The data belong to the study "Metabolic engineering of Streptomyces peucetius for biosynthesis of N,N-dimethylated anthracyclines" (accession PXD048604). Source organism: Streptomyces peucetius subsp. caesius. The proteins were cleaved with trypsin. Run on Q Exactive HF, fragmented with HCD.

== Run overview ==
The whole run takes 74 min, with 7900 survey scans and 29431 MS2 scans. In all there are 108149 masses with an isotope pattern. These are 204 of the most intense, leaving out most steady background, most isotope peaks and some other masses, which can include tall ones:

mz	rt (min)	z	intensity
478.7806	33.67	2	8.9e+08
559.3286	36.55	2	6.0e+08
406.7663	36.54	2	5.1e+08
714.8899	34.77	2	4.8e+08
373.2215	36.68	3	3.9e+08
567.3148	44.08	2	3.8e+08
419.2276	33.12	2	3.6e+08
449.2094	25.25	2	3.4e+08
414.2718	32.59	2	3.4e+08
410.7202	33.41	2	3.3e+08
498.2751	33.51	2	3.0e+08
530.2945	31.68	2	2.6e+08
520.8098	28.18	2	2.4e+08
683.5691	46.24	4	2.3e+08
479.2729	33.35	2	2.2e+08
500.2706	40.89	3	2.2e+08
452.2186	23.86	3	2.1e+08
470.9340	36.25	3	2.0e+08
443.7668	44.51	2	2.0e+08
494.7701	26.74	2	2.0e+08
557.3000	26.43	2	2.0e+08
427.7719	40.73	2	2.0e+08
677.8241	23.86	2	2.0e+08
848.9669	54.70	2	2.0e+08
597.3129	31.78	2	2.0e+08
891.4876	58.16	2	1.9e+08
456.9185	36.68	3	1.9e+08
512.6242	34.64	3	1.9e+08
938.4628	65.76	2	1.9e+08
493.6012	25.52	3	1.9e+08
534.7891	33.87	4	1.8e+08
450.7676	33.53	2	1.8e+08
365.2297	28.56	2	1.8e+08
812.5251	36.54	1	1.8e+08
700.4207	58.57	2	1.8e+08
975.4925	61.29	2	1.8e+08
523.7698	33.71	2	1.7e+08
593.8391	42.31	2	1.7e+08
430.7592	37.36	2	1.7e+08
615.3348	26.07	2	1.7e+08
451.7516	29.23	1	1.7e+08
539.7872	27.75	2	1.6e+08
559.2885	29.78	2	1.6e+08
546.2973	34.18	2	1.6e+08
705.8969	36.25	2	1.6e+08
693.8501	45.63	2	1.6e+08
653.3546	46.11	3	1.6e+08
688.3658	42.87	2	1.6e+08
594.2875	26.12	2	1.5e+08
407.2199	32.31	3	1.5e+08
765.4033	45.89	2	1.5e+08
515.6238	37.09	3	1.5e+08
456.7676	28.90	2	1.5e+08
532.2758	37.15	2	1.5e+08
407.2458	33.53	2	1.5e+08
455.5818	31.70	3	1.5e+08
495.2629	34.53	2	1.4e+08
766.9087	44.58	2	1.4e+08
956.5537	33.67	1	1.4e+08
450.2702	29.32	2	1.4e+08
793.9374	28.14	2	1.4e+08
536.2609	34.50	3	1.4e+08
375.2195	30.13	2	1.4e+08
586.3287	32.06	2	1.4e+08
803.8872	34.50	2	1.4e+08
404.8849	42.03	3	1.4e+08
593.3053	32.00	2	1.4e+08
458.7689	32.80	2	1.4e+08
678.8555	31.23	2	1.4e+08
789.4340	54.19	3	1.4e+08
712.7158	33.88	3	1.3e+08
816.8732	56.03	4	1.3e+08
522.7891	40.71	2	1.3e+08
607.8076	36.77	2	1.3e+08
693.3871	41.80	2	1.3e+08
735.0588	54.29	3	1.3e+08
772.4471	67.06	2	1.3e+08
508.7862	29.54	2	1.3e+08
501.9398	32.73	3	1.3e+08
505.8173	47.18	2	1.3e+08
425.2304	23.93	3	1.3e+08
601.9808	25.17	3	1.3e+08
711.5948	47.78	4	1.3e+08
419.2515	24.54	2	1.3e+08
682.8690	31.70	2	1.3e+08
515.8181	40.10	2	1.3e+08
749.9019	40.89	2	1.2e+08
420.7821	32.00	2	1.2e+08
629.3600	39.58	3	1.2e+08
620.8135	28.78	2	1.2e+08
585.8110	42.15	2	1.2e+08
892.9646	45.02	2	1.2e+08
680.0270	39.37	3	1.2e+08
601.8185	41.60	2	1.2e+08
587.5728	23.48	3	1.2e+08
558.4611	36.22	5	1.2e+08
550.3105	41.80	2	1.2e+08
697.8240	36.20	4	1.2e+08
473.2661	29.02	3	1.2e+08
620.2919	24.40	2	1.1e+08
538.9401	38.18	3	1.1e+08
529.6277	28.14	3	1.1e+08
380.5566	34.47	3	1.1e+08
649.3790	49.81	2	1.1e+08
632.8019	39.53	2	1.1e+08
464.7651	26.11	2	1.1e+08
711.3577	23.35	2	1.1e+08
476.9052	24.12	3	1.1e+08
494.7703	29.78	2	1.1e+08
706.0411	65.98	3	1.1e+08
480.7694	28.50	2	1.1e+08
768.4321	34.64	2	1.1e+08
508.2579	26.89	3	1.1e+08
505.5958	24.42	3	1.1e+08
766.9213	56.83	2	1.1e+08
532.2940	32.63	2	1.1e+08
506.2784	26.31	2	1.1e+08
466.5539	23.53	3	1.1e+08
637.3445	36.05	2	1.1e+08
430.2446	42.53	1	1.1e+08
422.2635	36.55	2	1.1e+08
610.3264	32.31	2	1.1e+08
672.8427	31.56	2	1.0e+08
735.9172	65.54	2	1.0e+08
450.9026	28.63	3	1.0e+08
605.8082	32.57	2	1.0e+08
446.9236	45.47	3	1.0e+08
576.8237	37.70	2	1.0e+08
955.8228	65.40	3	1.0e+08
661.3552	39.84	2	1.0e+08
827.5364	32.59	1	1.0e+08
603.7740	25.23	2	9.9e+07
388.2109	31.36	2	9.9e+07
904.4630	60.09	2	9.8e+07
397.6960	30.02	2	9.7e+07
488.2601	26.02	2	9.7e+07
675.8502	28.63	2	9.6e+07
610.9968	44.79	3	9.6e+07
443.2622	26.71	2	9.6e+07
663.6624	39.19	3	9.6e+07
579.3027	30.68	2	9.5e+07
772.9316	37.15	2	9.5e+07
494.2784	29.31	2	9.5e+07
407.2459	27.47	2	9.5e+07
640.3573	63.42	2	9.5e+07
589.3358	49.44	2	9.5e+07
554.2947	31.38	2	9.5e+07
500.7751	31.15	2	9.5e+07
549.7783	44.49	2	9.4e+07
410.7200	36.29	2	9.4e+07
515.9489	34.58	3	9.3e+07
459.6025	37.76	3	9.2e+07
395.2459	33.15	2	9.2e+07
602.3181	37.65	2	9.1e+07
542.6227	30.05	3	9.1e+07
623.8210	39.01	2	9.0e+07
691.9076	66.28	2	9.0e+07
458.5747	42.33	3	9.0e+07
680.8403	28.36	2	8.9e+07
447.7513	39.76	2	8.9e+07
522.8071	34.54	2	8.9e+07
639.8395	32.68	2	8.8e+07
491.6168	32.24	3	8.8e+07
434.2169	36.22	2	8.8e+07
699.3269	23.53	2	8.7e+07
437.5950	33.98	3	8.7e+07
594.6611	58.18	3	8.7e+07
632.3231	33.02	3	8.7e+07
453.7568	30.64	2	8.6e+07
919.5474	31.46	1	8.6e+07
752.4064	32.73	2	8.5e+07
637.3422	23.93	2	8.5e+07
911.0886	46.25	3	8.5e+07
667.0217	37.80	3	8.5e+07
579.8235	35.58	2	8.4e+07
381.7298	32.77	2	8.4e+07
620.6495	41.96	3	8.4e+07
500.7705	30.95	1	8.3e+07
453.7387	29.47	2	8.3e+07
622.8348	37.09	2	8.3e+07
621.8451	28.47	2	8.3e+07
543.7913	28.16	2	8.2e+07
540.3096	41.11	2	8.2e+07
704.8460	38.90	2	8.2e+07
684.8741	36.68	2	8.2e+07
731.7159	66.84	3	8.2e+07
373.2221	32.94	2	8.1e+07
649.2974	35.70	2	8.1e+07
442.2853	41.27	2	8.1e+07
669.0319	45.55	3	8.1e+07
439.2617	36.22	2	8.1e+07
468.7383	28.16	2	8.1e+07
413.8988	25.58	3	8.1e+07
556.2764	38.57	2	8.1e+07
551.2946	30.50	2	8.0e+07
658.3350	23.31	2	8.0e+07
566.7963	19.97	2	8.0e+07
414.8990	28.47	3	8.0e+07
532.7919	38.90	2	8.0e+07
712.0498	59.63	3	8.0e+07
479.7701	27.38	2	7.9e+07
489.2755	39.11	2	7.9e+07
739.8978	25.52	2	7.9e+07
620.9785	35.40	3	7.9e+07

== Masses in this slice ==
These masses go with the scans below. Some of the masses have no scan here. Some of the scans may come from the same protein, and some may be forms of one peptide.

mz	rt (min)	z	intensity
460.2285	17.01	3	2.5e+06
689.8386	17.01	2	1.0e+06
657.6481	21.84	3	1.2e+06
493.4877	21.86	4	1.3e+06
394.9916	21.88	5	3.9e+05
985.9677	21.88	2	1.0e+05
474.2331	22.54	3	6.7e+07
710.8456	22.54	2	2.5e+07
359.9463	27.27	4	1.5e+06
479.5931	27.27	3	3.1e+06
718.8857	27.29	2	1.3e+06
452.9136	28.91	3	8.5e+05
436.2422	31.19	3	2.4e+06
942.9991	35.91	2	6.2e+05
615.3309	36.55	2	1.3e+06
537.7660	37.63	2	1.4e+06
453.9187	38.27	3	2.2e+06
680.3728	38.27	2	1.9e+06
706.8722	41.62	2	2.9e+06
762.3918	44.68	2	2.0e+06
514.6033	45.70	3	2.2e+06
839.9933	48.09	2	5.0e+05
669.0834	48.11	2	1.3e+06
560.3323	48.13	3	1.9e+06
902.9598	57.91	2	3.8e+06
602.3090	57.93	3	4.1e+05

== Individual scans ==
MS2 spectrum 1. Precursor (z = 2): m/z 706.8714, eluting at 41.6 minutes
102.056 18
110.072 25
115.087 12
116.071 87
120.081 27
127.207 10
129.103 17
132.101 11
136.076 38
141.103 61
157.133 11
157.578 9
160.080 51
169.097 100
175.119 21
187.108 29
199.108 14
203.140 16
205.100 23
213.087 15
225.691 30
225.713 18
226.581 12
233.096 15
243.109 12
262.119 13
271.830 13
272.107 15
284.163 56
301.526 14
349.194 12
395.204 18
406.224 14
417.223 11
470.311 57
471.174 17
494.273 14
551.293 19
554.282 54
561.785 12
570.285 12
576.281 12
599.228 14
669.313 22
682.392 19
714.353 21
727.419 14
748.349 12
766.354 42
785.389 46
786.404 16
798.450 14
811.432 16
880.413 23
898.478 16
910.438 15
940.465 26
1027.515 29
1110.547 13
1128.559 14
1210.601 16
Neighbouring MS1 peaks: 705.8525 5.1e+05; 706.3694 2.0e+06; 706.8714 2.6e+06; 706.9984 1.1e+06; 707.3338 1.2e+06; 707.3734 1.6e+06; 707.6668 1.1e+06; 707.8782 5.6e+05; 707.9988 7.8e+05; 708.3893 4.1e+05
Interpretation: TVHGVGYALETPAP at M+1
Estimated confidence: 99%
Fragment assignments:
102.056	immonium E
110.072	immonium H
116.071	y1
136.076	immonium Y
169.097	y2-H2O
187.108	y2
284.163	y3
395.204	b4
494.273	b5
551.293	b6
714.353	b7
785.389	b8
898.478	b9
1027.515	b10
1110.547	b11-H2O
1128.559	b11

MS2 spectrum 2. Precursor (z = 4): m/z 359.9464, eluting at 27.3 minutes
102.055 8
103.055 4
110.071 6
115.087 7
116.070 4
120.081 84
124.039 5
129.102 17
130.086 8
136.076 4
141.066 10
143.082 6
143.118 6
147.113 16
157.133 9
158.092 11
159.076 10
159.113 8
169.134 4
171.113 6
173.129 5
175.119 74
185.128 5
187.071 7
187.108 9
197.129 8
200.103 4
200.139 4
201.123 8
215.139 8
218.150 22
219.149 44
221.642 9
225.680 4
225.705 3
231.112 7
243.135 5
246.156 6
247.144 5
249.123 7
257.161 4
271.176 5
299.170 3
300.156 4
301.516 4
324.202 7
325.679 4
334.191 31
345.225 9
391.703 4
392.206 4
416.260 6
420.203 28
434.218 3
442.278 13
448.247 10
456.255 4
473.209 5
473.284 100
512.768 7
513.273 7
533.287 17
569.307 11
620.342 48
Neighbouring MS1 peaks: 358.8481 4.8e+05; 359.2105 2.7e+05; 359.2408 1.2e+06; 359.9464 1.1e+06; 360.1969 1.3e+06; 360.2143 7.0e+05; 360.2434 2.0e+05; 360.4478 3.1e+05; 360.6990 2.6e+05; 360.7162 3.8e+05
Interpretation: LGELEIDHAQRR
Estimated confidence: 99%
Fragment assignments:
102.055	immonium E
110.071	immonium H
143.118	a2
158.092	y1-NH3
171.113	b2
175.119	y1
299.170	y7^3
300.156	b3
325.679	y5-NH3^2
334.191	y5^2
391.703	y6^2
448.247	y7^2
512.768	y8^2
513.273	y8^2 iso1
569.307	y9^2

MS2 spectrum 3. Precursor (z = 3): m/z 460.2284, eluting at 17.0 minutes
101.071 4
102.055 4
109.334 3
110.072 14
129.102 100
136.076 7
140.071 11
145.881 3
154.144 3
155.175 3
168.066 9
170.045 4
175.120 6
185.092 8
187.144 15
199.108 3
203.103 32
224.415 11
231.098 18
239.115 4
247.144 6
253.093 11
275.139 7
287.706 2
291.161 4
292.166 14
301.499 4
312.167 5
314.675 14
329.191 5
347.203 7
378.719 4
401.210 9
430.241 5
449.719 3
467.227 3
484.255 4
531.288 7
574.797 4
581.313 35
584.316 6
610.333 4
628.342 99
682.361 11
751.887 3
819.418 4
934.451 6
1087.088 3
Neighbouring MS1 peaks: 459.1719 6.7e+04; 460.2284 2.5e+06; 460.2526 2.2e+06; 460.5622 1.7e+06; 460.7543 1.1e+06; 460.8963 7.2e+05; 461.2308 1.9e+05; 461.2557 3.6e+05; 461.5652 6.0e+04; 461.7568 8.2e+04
Interpretation: TETIDHTPHTAR
Estimated confidence: 99%
Fragment assignments:
102.055	immonium E
110.072	immonium H
175.120	y1
203.103	a2
231.098	b2
291.161	y5^2
329.191	y3-H2O
347.203	y3
401.210	y7-H2O^2
467.227	internal-TIDH
484.255	y4
574.797	y10^2
581.313	y5
682.361	y6
819.418	y7
934.451	y8

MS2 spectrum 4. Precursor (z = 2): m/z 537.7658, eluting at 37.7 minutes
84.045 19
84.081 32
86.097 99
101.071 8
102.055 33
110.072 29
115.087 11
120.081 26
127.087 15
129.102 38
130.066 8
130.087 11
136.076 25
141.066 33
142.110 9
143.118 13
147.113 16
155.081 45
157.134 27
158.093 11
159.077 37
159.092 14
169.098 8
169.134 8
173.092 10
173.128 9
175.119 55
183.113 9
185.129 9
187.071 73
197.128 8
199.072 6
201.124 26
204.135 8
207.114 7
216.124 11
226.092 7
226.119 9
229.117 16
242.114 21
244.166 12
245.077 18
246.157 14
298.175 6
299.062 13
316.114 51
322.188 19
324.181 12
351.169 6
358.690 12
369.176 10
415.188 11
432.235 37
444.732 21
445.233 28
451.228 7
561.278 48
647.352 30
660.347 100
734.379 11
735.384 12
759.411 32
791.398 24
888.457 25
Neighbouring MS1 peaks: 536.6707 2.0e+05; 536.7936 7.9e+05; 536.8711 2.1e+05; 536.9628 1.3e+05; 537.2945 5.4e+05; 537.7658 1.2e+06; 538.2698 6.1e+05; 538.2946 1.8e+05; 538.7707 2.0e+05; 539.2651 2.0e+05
Interpretation: ADEVVEWAR
Estimated confidence: 99%
Fragment assignments:
84.045	immonium E-H2O
102.055	immonium E
158.093	y1-NH3
159.077	a2
159.092	immonium W
175.119	y1
187.071	b2
246.157	y2
316.114	b3
432.235	y3
444.732	y7^2
561.278	y4
660.347	y5
759.411	y6
888.457	y7

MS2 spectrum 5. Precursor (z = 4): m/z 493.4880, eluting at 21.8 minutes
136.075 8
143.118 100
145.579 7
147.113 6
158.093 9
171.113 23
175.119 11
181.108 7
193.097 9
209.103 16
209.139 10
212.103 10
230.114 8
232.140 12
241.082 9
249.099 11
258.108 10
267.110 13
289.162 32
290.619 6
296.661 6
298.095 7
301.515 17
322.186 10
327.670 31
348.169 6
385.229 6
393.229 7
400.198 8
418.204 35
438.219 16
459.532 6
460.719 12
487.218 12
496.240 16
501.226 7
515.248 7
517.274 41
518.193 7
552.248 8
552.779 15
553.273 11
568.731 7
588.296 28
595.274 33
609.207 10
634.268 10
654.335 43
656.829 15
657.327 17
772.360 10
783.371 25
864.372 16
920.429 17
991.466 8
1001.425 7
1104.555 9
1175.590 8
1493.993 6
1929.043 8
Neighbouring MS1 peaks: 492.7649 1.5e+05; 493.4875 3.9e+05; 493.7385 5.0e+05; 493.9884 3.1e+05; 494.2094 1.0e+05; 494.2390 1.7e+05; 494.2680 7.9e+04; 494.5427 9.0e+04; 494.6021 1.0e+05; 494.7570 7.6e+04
Interpretation: AVQEAC[Carbamidomethyl]HALAHEHVEGGR
Estimated confidence: 99%
Fragment assignments:
143.118	a2
158.093	y1-NH3
171.113	b2
175.119	y1
181.108	internal-HA-CO
209.103	internal-HA
230.114	internal-QE-CO
232.140	y2
249.099	internal-HE-H2O
258.108	internal-QE
267.110	internal-HE
289.162	y3
298.095	internal-C[Carbamidomethyl]H
322.186	internal-HAL
327.670	y6^2
400.198	y4-H2O
418.204	y4
438.219	y12^3
460.719	y8^2
496.240	y9^2
515.248	y14^3
517.274	y5
552.779	y10^2
588.296	y11^2
654.335	y6
656.829	y12^2
657.327	y12^2 iso1
772.360	y14^2
783.371	y7
920.429	y8
991.466	y9
1104.555	y10
1175.590	y11

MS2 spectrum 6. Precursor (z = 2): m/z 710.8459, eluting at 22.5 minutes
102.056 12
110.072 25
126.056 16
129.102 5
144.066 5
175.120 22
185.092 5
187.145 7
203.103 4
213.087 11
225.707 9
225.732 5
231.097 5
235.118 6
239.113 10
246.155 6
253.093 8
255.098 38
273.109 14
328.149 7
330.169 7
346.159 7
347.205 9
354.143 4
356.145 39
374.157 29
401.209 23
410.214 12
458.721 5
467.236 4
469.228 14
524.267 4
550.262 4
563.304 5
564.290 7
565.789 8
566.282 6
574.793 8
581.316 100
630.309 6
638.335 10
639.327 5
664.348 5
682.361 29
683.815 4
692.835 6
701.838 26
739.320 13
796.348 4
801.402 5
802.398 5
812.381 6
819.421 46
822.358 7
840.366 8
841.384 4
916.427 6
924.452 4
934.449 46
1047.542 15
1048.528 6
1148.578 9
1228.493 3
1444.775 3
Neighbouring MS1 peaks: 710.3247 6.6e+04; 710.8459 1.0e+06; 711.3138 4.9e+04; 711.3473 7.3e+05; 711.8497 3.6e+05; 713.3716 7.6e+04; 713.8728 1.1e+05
Compared with scan 3, the neutral mass is about 42.01 Da heavier. Shared peaks include scan 3's y1, y3, y5, y6, y7, y8 and y10^2. Shifted by that mass: scan 3's b2 to 273.109.
Interpretation: [Acetyl]-TETIDHTPHTAR
Estimated confidence: 99%
Fragment assignments:
102.056	immonium E
110.072	immonium H
144.066	b1
175.120	y1
203.103	internal-ET-CO
213.087	internal-ET-H2O
231.097	internal-ET
235.118	internal-PH
239.113	internal-HT
246.155	y2
253.093	internal-DH
255.098	b2-H2O
273.109	b2
330.169	internal-TID
346.159	a3
347.205	y3
354.143	internal-DHT
356.145	b3-H2O
374.157	b3
401.209	y7-H2O^2
410.214	y7^2
458.721	y8-H2O^2
467.236	y4-NH3
469.228	b4-H2O
524.267	y9^2
563.304	y5-H2O
564.290	y5-NH3
565.789	y10-H2O^2
566.282	y10-NH3^2
574.793	y10^2
581.316	y5
630.309	y11-H2O^2
664.348	y6-H2O
682.361	y6
701.838	prec-H2O^2
739.320	b6
801.402	y7-H2O
802.398	y7-NH3
812.381	a7
819.421	y7
822.358	b7-H2O
840.366	b7
916.427	y8-H2O
934.449	y8
1047.542	y9
1148.578	y10

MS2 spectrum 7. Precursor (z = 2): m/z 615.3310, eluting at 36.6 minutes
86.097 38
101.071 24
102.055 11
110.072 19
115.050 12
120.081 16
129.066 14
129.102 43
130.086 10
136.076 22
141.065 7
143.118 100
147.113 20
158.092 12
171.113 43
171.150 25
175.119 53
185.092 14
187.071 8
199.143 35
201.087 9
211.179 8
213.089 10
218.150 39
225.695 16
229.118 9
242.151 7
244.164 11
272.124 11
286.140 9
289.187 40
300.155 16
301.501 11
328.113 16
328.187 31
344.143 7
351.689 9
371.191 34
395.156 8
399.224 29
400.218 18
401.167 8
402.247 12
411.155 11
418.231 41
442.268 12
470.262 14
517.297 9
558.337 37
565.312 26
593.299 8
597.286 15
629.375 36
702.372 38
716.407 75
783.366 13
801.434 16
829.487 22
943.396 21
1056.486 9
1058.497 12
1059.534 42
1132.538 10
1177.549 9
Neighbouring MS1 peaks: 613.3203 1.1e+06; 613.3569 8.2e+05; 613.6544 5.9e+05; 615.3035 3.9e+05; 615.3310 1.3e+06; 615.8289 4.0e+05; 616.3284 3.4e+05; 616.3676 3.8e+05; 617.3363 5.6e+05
Interpretation: AVDDLSAGVAGVR
Estimated confidence: 99%
Fragment assignments:
86.097	immonium L/I
143.118	a2
158.092	y1-NH3
171.113	b2
175.119	y1
286.140	b3
344.143	internal-DDL
401.167	b4
402.247	y4
558.337	y6
629.375	y7
716.407	y8
829.487	y9
1059.534	y11

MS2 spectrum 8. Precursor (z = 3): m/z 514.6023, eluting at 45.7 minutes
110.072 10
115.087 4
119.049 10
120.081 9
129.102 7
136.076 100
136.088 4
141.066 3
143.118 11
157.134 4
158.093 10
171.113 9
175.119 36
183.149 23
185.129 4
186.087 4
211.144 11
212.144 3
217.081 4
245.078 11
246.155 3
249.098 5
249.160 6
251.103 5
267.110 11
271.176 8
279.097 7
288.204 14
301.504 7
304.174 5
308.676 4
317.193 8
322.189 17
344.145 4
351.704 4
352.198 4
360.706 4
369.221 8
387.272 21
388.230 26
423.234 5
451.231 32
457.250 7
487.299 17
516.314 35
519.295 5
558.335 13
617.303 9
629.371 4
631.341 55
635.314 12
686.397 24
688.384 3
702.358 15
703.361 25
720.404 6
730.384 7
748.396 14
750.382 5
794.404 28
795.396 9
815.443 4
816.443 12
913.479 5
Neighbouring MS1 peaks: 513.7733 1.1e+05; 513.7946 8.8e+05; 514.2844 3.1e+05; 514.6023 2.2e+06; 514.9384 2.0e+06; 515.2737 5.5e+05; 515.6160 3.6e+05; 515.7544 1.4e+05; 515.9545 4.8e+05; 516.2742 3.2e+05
Interpretation: ALHEPSLYDEVLR
Estimated confidence: 99%
Fragment assignments:
110.072	immonium H
136.076	immonium Y
157.134	a2
158.093	y1-NH3
175.119	y1
185.129	b2
217.081	internal-DE-CO
245.078	internal-DE
249.098	internal-HE-H2O
251.103	internal-YD-CO
267.110	internal-HE
271.176	y2-NH3
279.097	internal-YD
288.204	y2
304.174	b3-H2O
322.189	b3
344.145	internal-DEV
387.272	y3
423.234	a4
451.231	b4
516.314	y4
617.303	b6-H2O
631.341	y5
635.314	b6
720.404	a7
730.384	b7-H2O
748.396	b7
794.404	y6

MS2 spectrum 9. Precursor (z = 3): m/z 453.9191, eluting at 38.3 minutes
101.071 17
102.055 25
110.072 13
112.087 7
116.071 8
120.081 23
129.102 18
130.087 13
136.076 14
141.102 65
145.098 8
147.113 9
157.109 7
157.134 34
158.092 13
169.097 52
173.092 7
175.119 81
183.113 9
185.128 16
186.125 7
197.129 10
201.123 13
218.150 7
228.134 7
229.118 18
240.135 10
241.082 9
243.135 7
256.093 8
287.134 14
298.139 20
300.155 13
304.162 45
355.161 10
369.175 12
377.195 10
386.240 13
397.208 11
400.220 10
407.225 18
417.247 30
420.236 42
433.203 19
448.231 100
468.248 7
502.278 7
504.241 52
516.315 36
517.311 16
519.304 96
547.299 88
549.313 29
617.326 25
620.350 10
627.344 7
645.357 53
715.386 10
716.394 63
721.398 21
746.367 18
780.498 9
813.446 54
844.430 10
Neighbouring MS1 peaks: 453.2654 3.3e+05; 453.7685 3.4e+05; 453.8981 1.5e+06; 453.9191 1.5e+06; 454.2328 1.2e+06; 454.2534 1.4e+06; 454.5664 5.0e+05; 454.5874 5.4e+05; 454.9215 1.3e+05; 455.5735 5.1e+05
Interpretation: RGYAVPAEVLER
Estimated confidence: 99%
Fragment assignments:
102.055	immonium E
112.087	immonium R-NH3
136.076	immonium Y
141.102	internal-PA-CO
157.109	y1-H2O
158.092	y1-NH3
169.097	internal-PA
175.119	y1
197.129	internal-VP
201.123	internal-EV-CO
229.118	internal-EV
243.135	internal-LE
287.134	y2-NH3
298.139	internal-PAE
300.155	internal-AEV
304.162	y2
377.195	b3
397.208	internal-VPAE
400.220	y3-NH3
407.225	y7^2
417.247	y3
420.236	a4
448.231	b4
516.315	y4
519.304	a5
547.299	b5
627.344	y5-H2O
645.357	y5
715.386	b7
716.394	y6
813.446	y7
844.430	b8

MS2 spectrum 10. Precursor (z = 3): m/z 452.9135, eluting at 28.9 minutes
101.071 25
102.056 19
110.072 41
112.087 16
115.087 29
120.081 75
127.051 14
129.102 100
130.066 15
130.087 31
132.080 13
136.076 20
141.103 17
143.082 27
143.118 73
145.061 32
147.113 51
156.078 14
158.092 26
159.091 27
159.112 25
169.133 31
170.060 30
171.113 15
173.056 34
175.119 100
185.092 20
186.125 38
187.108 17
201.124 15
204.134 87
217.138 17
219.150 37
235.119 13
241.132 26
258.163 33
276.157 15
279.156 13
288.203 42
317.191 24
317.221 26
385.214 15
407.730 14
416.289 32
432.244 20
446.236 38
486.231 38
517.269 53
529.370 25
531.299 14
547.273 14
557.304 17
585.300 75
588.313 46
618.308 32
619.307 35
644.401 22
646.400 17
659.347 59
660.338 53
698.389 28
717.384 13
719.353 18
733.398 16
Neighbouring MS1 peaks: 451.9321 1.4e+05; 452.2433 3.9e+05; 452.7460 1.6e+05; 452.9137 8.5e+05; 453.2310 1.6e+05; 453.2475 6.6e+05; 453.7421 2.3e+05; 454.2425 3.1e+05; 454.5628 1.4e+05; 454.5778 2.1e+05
Interpretation: AVQNATALDQVAR
Estimated confidence: 45%
Fragment assignments:
101.071	immonium Q
112.087	immonium R-NH3
143.118	a2
158.092	y1-NH3
171.113	b2
175.119	y1
557.304	a6
585.300	b6
588.313	y5

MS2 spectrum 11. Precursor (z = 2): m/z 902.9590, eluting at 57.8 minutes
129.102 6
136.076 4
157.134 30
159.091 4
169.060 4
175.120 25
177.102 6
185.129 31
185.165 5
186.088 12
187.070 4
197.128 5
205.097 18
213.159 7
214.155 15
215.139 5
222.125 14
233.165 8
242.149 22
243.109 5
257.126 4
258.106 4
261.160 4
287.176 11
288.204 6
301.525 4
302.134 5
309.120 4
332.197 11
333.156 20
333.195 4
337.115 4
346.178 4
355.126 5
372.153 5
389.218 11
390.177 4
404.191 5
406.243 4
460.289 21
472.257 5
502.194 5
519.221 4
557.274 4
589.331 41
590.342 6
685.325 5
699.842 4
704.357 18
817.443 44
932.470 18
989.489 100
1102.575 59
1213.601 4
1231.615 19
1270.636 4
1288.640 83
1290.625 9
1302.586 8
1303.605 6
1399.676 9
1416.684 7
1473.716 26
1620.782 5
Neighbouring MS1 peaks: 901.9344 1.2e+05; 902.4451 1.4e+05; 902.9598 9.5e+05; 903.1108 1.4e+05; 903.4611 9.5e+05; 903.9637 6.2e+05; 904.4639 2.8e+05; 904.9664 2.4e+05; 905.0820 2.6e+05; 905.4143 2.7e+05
Interpretation: ALFGQGELGDLDEATLR
Estimated confidence: 99%
Fragment assignments:
157.134	a2
169.060	internal-GE-H2O
175.120	y1
177.102	internal-FG-CO
185.129	b2
186.088	internal-GQ
187.070	internal-GE
197.128	internal-TL-H2O
205.097	internal-FG
215.139	internal-TL
233.165	internal-LF-CO
243.109	internal-GQG
261.160	internal-LF
288.204	y2
302.134	internal-EAT
332.197	b3
333.156	internal-FGQ
372.153	internal-GQGE
389.218	b4
390.177	internal-FGQG
460.289	y4
557.274	b6-NH3
589.331	y5
685.325	b7-H2O
699.842	y13-H2O^2
704.357	y6
817.443	y7
932.470	y8
989.489	y9
1102.575	y10
1213.601	y11-H2O
1231.615	y11
1270.636	y12-H2O
1288.640	y12
1399.676	y13-NH3
1473.716	y14
1620.782	y15

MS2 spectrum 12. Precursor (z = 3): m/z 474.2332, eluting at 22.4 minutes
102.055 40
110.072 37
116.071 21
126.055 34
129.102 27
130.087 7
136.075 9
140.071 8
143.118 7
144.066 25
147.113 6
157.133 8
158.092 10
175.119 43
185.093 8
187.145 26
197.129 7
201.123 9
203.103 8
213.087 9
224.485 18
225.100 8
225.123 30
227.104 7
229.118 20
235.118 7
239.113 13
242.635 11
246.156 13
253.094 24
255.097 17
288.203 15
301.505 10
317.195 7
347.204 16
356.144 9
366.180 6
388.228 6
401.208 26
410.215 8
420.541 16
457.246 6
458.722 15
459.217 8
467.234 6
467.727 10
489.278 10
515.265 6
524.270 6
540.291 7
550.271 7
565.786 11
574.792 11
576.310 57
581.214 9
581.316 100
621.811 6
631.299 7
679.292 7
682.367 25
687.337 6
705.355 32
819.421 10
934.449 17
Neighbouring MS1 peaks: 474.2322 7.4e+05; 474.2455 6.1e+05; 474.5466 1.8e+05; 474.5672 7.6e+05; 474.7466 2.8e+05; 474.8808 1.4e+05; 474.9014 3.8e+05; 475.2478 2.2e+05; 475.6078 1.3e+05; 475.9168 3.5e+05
Same neutral mass as scan 6, at another charge and at about the same time. Recurring here: that scan's y3, y5, y6, y7, y7^2, y8, y9^2 and y10^2.
Interpretation: [Acetyl]-TETIDHTPHTAR
Estimated confidence: 99%
Fragment assignments:
102.055	immonium E
110.072	immonium H
116.071	a1
144.066	b1
158.092	y1-NH3
175.119	y1
201.123	internal-ID-CO
225.100	internal-DH-CO
229.118	internal-ID
235.118	internal-PH
239.113	internal-HT
242.635	y4^2
246.156	y2
253.094	internal-DH
255.097	b2-H2O
347.204	y3
356.144	b3-H2O
366.180	internal-IDH
401.208	y7-H2O^2
410.215	y7^2
458.722	y8-H2O^2
459.217	y8-NH3^2
467.234	y4-NH3
467.727	y8^2
515.265	y9-H2O^2
524.270	y9^2
565.786	y10-H2O^2
574.792	y10^2
581.316	y5
682.367	y6
819.421	y7
934.449	y8

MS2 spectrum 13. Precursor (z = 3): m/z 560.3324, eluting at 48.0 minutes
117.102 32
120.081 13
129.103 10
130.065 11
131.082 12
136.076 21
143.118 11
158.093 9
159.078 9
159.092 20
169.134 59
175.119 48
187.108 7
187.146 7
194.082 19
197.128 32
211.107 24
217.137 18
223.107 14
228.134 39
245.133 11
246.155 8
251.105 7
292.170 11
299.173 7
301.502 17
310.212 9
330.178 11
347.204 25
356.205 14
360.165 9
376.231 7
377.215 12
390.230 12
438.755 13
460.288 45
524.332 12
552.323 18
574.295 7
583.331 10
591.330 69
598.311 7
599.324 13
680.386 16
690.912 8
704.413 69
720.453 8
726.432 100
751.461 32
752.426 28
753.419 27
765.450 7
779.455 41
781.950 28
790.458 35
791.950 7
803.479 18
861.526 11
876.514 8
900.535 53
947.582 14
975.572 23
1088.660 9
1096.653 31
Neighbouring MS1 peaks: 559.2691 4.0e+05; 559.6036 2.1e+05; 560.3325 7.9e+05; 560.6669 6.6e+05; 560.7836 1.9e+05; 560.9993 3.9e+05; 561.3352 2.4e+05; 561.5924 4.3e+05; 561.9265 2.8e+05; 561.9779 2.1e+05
Interpretation: VQAQRPVPVLMLTAR
Estimated confidence: 99%
Fragment assignments:
158.093	y1-NH3
169.134	internal-PV-CO
175.119	y1
197.128	internal-PV
211.107	b2-NH3
217.137	internal-LM-CO
228.134	b2
245.133	internal-LM
246.155	y2
292.170	b5^2
299.173	b3
310.212	internal-PVL
330.178	y3-NH3
347.204	y3
356.205	internal-AQR
390.230	b7^2
438.755	b8^2
460.288	y4
574.295	y5-NH3
583.331	b5
591.330	y5
680.386	b6
690.912	y12^2
704.413	y6
726.432	y13^2
751.461	a7
779.455	b7
781.950	y14-NH3^2
790.458	y14^2
803.479	y7
876.514	b8
900.535	y8
947.582	a9
975.572	b9
1088.660	b10
1096.653	y10

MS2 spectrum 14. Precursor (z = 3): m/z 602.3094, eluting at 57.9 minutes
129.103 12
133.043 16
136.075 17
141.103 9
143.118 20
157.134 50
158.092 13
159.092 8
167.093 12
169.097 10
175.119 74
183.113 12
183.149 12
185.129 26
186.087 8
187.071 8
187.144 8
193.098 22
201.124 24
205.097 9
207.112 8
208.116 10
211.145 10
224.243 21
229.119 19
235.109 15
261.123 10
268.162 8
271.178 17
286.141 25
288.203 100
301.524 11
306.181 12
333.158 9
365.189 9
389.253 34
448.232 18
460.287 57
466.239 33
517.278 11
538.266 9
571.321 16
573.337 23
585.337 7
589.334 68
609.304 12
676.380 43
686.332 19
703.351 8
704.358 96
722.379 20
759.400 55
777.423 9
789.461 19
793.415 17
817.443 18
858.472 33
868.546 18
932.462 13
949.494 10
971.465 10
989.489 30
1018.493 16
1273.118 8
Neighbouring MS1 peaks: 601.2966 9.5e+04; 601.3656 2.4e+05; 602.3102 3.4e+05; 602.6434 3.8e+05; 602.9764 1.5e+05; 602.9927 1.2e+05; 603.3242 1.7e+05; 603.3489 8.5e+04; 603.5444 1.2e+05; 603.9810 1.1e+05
The same neutral mass as scan 11, in a different charge state and at about the same time. Recurring here: that scan's y1, y2, y4, y5, y6, y7, y8 and y9.
Interpretation: ALFGQGELGDLDEATLR
Estimated confidence: 99%
Fragment assignments:
157.134	a2
158.092	y1-NH3
175.119	y1
185.129	b2
186.087	internal-GQ
187.071	internal-GE
201.124	internal-DL-CO
205.097	internal-FG
229.119	internal-DL
271.178	y2-NH3
286.141	internal-LGD
288.203	y2
333.158	internal-FGQ
389.253	y3
460.287	y4
517.278	b5
571.321	y5-H2O
589.334	y5
703.351	b7
704.358	y6
817.443	y7
932.462	y8
971.465	b10-NH3
989.489	y9

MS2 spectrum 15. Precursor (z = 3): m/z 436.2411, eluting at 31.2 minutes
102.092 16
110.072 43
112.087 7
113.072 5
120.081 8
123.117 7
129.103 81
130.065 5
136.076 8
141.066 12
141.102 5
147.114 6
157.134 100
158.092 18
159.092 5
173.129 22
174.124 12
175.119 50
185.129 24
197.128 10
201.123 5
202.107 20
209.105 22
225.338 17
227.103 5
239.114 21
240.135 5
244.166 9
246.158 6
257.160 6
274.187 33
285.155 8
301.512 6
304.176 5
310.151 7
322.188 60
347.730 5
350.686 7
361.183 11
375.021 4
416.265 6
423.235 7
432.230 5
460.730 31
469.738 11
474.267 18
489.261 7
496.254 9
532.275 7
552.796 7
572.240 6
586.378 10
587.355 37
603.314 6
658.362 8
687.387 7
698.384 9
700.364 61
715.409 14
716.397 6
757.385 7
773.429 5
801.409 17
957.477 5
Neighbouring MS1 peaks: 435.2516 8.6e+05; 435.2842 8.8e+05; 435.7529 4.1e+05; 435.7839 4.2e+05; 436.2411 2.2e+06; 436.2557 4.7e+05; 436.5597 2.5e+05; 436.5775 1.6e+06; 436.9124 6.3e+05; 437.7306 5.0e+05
Interpretation: ALLAHTPAEEVR
Estimated confidence: 99%
Fragment assignments:
110.072	immonium H
112.087	immonium R-NH3
157.134	a2
158.092	y1-NH3
175.119	y1
185.129	b2
209.105	internal-AH
239.114	internal-HT
257.160	y2-NH3
274.187	y2
310.151	internal-AHT
322.188	internal-LAH
350.686	y6^2
423.235	internal-LAHT
460.730	y8-H2O^2
469.738	y8^2
496.254	y9-H2O^2
532.275	y4
552.796	y10-H2O^2
603.314	y5
700.364	y6
801.409	y7

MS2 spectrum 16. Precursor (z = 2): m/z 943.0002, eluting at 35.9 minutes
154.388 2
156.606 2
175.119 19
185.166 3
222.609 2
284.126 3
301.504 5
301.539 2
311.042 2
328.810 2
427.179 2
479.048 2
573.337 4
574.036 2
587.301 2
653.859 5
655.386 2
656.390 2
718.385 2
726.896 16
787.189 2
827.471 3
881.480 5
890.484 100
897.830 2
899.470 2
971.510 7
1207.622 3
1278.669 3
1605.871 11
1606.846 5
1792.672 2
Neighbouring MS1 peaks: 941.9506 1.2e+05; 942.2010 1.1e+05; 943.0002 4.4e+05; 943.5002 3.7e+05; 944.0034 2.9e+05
Interpretation: no confident match

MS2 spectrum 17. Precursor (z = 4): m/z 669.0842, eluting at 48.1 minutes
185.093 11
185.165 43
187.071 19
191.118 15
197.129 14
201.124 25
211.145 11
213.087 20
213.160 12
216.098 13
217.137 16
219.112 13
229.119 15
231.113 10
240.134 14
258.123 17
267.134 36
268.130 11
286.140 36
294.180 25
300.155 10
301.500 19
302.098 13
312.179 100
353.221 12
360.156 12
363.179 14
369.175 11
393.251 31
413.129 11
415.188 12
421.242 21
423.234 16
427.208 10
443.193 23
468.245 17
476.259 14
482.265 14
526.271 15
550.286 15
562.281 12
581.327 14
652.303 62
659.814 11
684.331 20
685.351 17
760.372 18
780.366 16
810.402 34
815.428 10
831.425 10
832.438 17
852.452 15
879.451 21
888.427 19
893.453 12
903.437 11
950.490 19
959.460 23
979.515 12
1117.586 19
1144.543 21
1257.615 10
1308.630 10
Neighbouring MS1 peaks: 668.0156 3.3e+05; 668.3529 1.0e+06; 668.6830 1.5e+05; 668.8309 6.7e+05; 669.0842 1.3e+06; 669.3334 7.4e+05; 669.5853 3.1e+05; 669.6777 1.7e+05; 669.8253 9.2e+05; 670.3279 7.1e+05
Interpretation: EPLVEADDLAPGAHINAAGASFVDHR at M+1
Estimated confidence: 90%
Fragment assignments:
216.098	internal-GAS
300.155	internal-VEA
302.098	internal-ADD
312.179	y2
363.179	internal-PGAH
421.242	b4-H2O
427.208	y3
476.259	internal-PGAHI
526.271	y4
550.286	b5-H2O
760.372	y6
810.402	y16^2
831.425	y7
888.427	y8
893.453	y18-H2O^2
959.460	y9
1144.543	y11
1257.615	y12

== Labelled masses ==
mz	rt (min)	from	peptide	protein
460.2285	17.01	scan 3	TETIDHTPHTAR	-
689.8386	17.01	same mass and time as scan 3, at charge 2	TETIDHTPHTAR	-
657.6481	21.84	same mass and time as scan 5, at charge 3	AVQEAC[Carbamidomethyl]HALAHEHVEGGR	-
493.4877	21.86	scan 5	AVQEAC[Carbamidomethyl]HALAHEHVEGGR	-
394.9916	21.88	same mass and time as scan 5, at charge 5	AVQEAC[Carbamidomethyl]HALAHEHVEGGR	-
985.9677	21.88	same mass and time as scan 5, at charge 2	AVQEAC[Carbamidomethyl]HALAHEHVEGGR	-
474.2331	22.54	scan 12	[Acetyl]-TETIDHTPHTAR	-
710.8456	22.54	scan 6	[Acetyl]-TETIDHTPHTAR	-
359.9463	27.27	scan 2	LGELEIDHAQRR	Response regulator transcription factor (A0ABY6ILT4)
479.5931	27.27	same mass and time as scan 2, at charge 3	LGELEIDHAQRR	Response regulator transcription factor (A0ABY6ILT4)
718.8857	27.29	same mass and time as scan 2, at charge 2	LGELEIDHAQRR	Response regulator transcription factor (A0ABY6ILT4)
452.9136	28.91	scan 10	AVQNATALDQVAR (only a guess)	-
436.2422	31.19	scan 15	ALLAHTPAEEVR	-
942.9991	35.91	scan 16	no label	-
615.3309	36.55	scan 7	AVDDLSAGVAGVR	-
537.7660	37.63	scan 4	ADEVVEWAR	-
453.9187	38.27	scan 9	RGYAVPAEVLER	kynA
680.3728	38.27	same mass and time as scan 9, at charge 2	RGYAVPAEVLER	kynA
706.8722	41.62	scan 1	TVHGVGYALETPAP at M+1	Response regulator transcription factor (A0ABY6ILT4)
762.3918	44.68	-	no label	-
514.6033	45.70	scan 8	ALHEPSLYDEVLR	kynA
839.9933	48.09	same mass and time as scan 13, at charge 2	VQAQRPVPVLMLTAR	Response regulator transcription factor (A0ABY6ILT4)
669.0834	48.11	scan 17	EPLVEADDLAPGAHINAAGASFVDHR at M+1	-
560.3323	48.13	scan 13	VQAQRPVPVLMLTAR	Response regulator transcription factor (A0ABY6ILT4)
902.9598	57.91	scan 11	ALFGQGELGDLDEATLR	-
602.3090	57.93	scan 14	ALFGQGELGDLDEATLR	-

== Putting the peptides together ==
- Scans 1, 2 and 13: 3 peptides of Response regulator transcription factor (OGH68_24690, A0ABY6ILT4). These scans cover residues 84-98, 153-164 and 232-245 of its 245 residues.
- Scans 8 and 9: 2 peptides of Tryptophan 2,3-dioxygenase (kynA, A0ABY6I8Y1). These scans cover residues 153-165 and 170-181 of its 272 residues.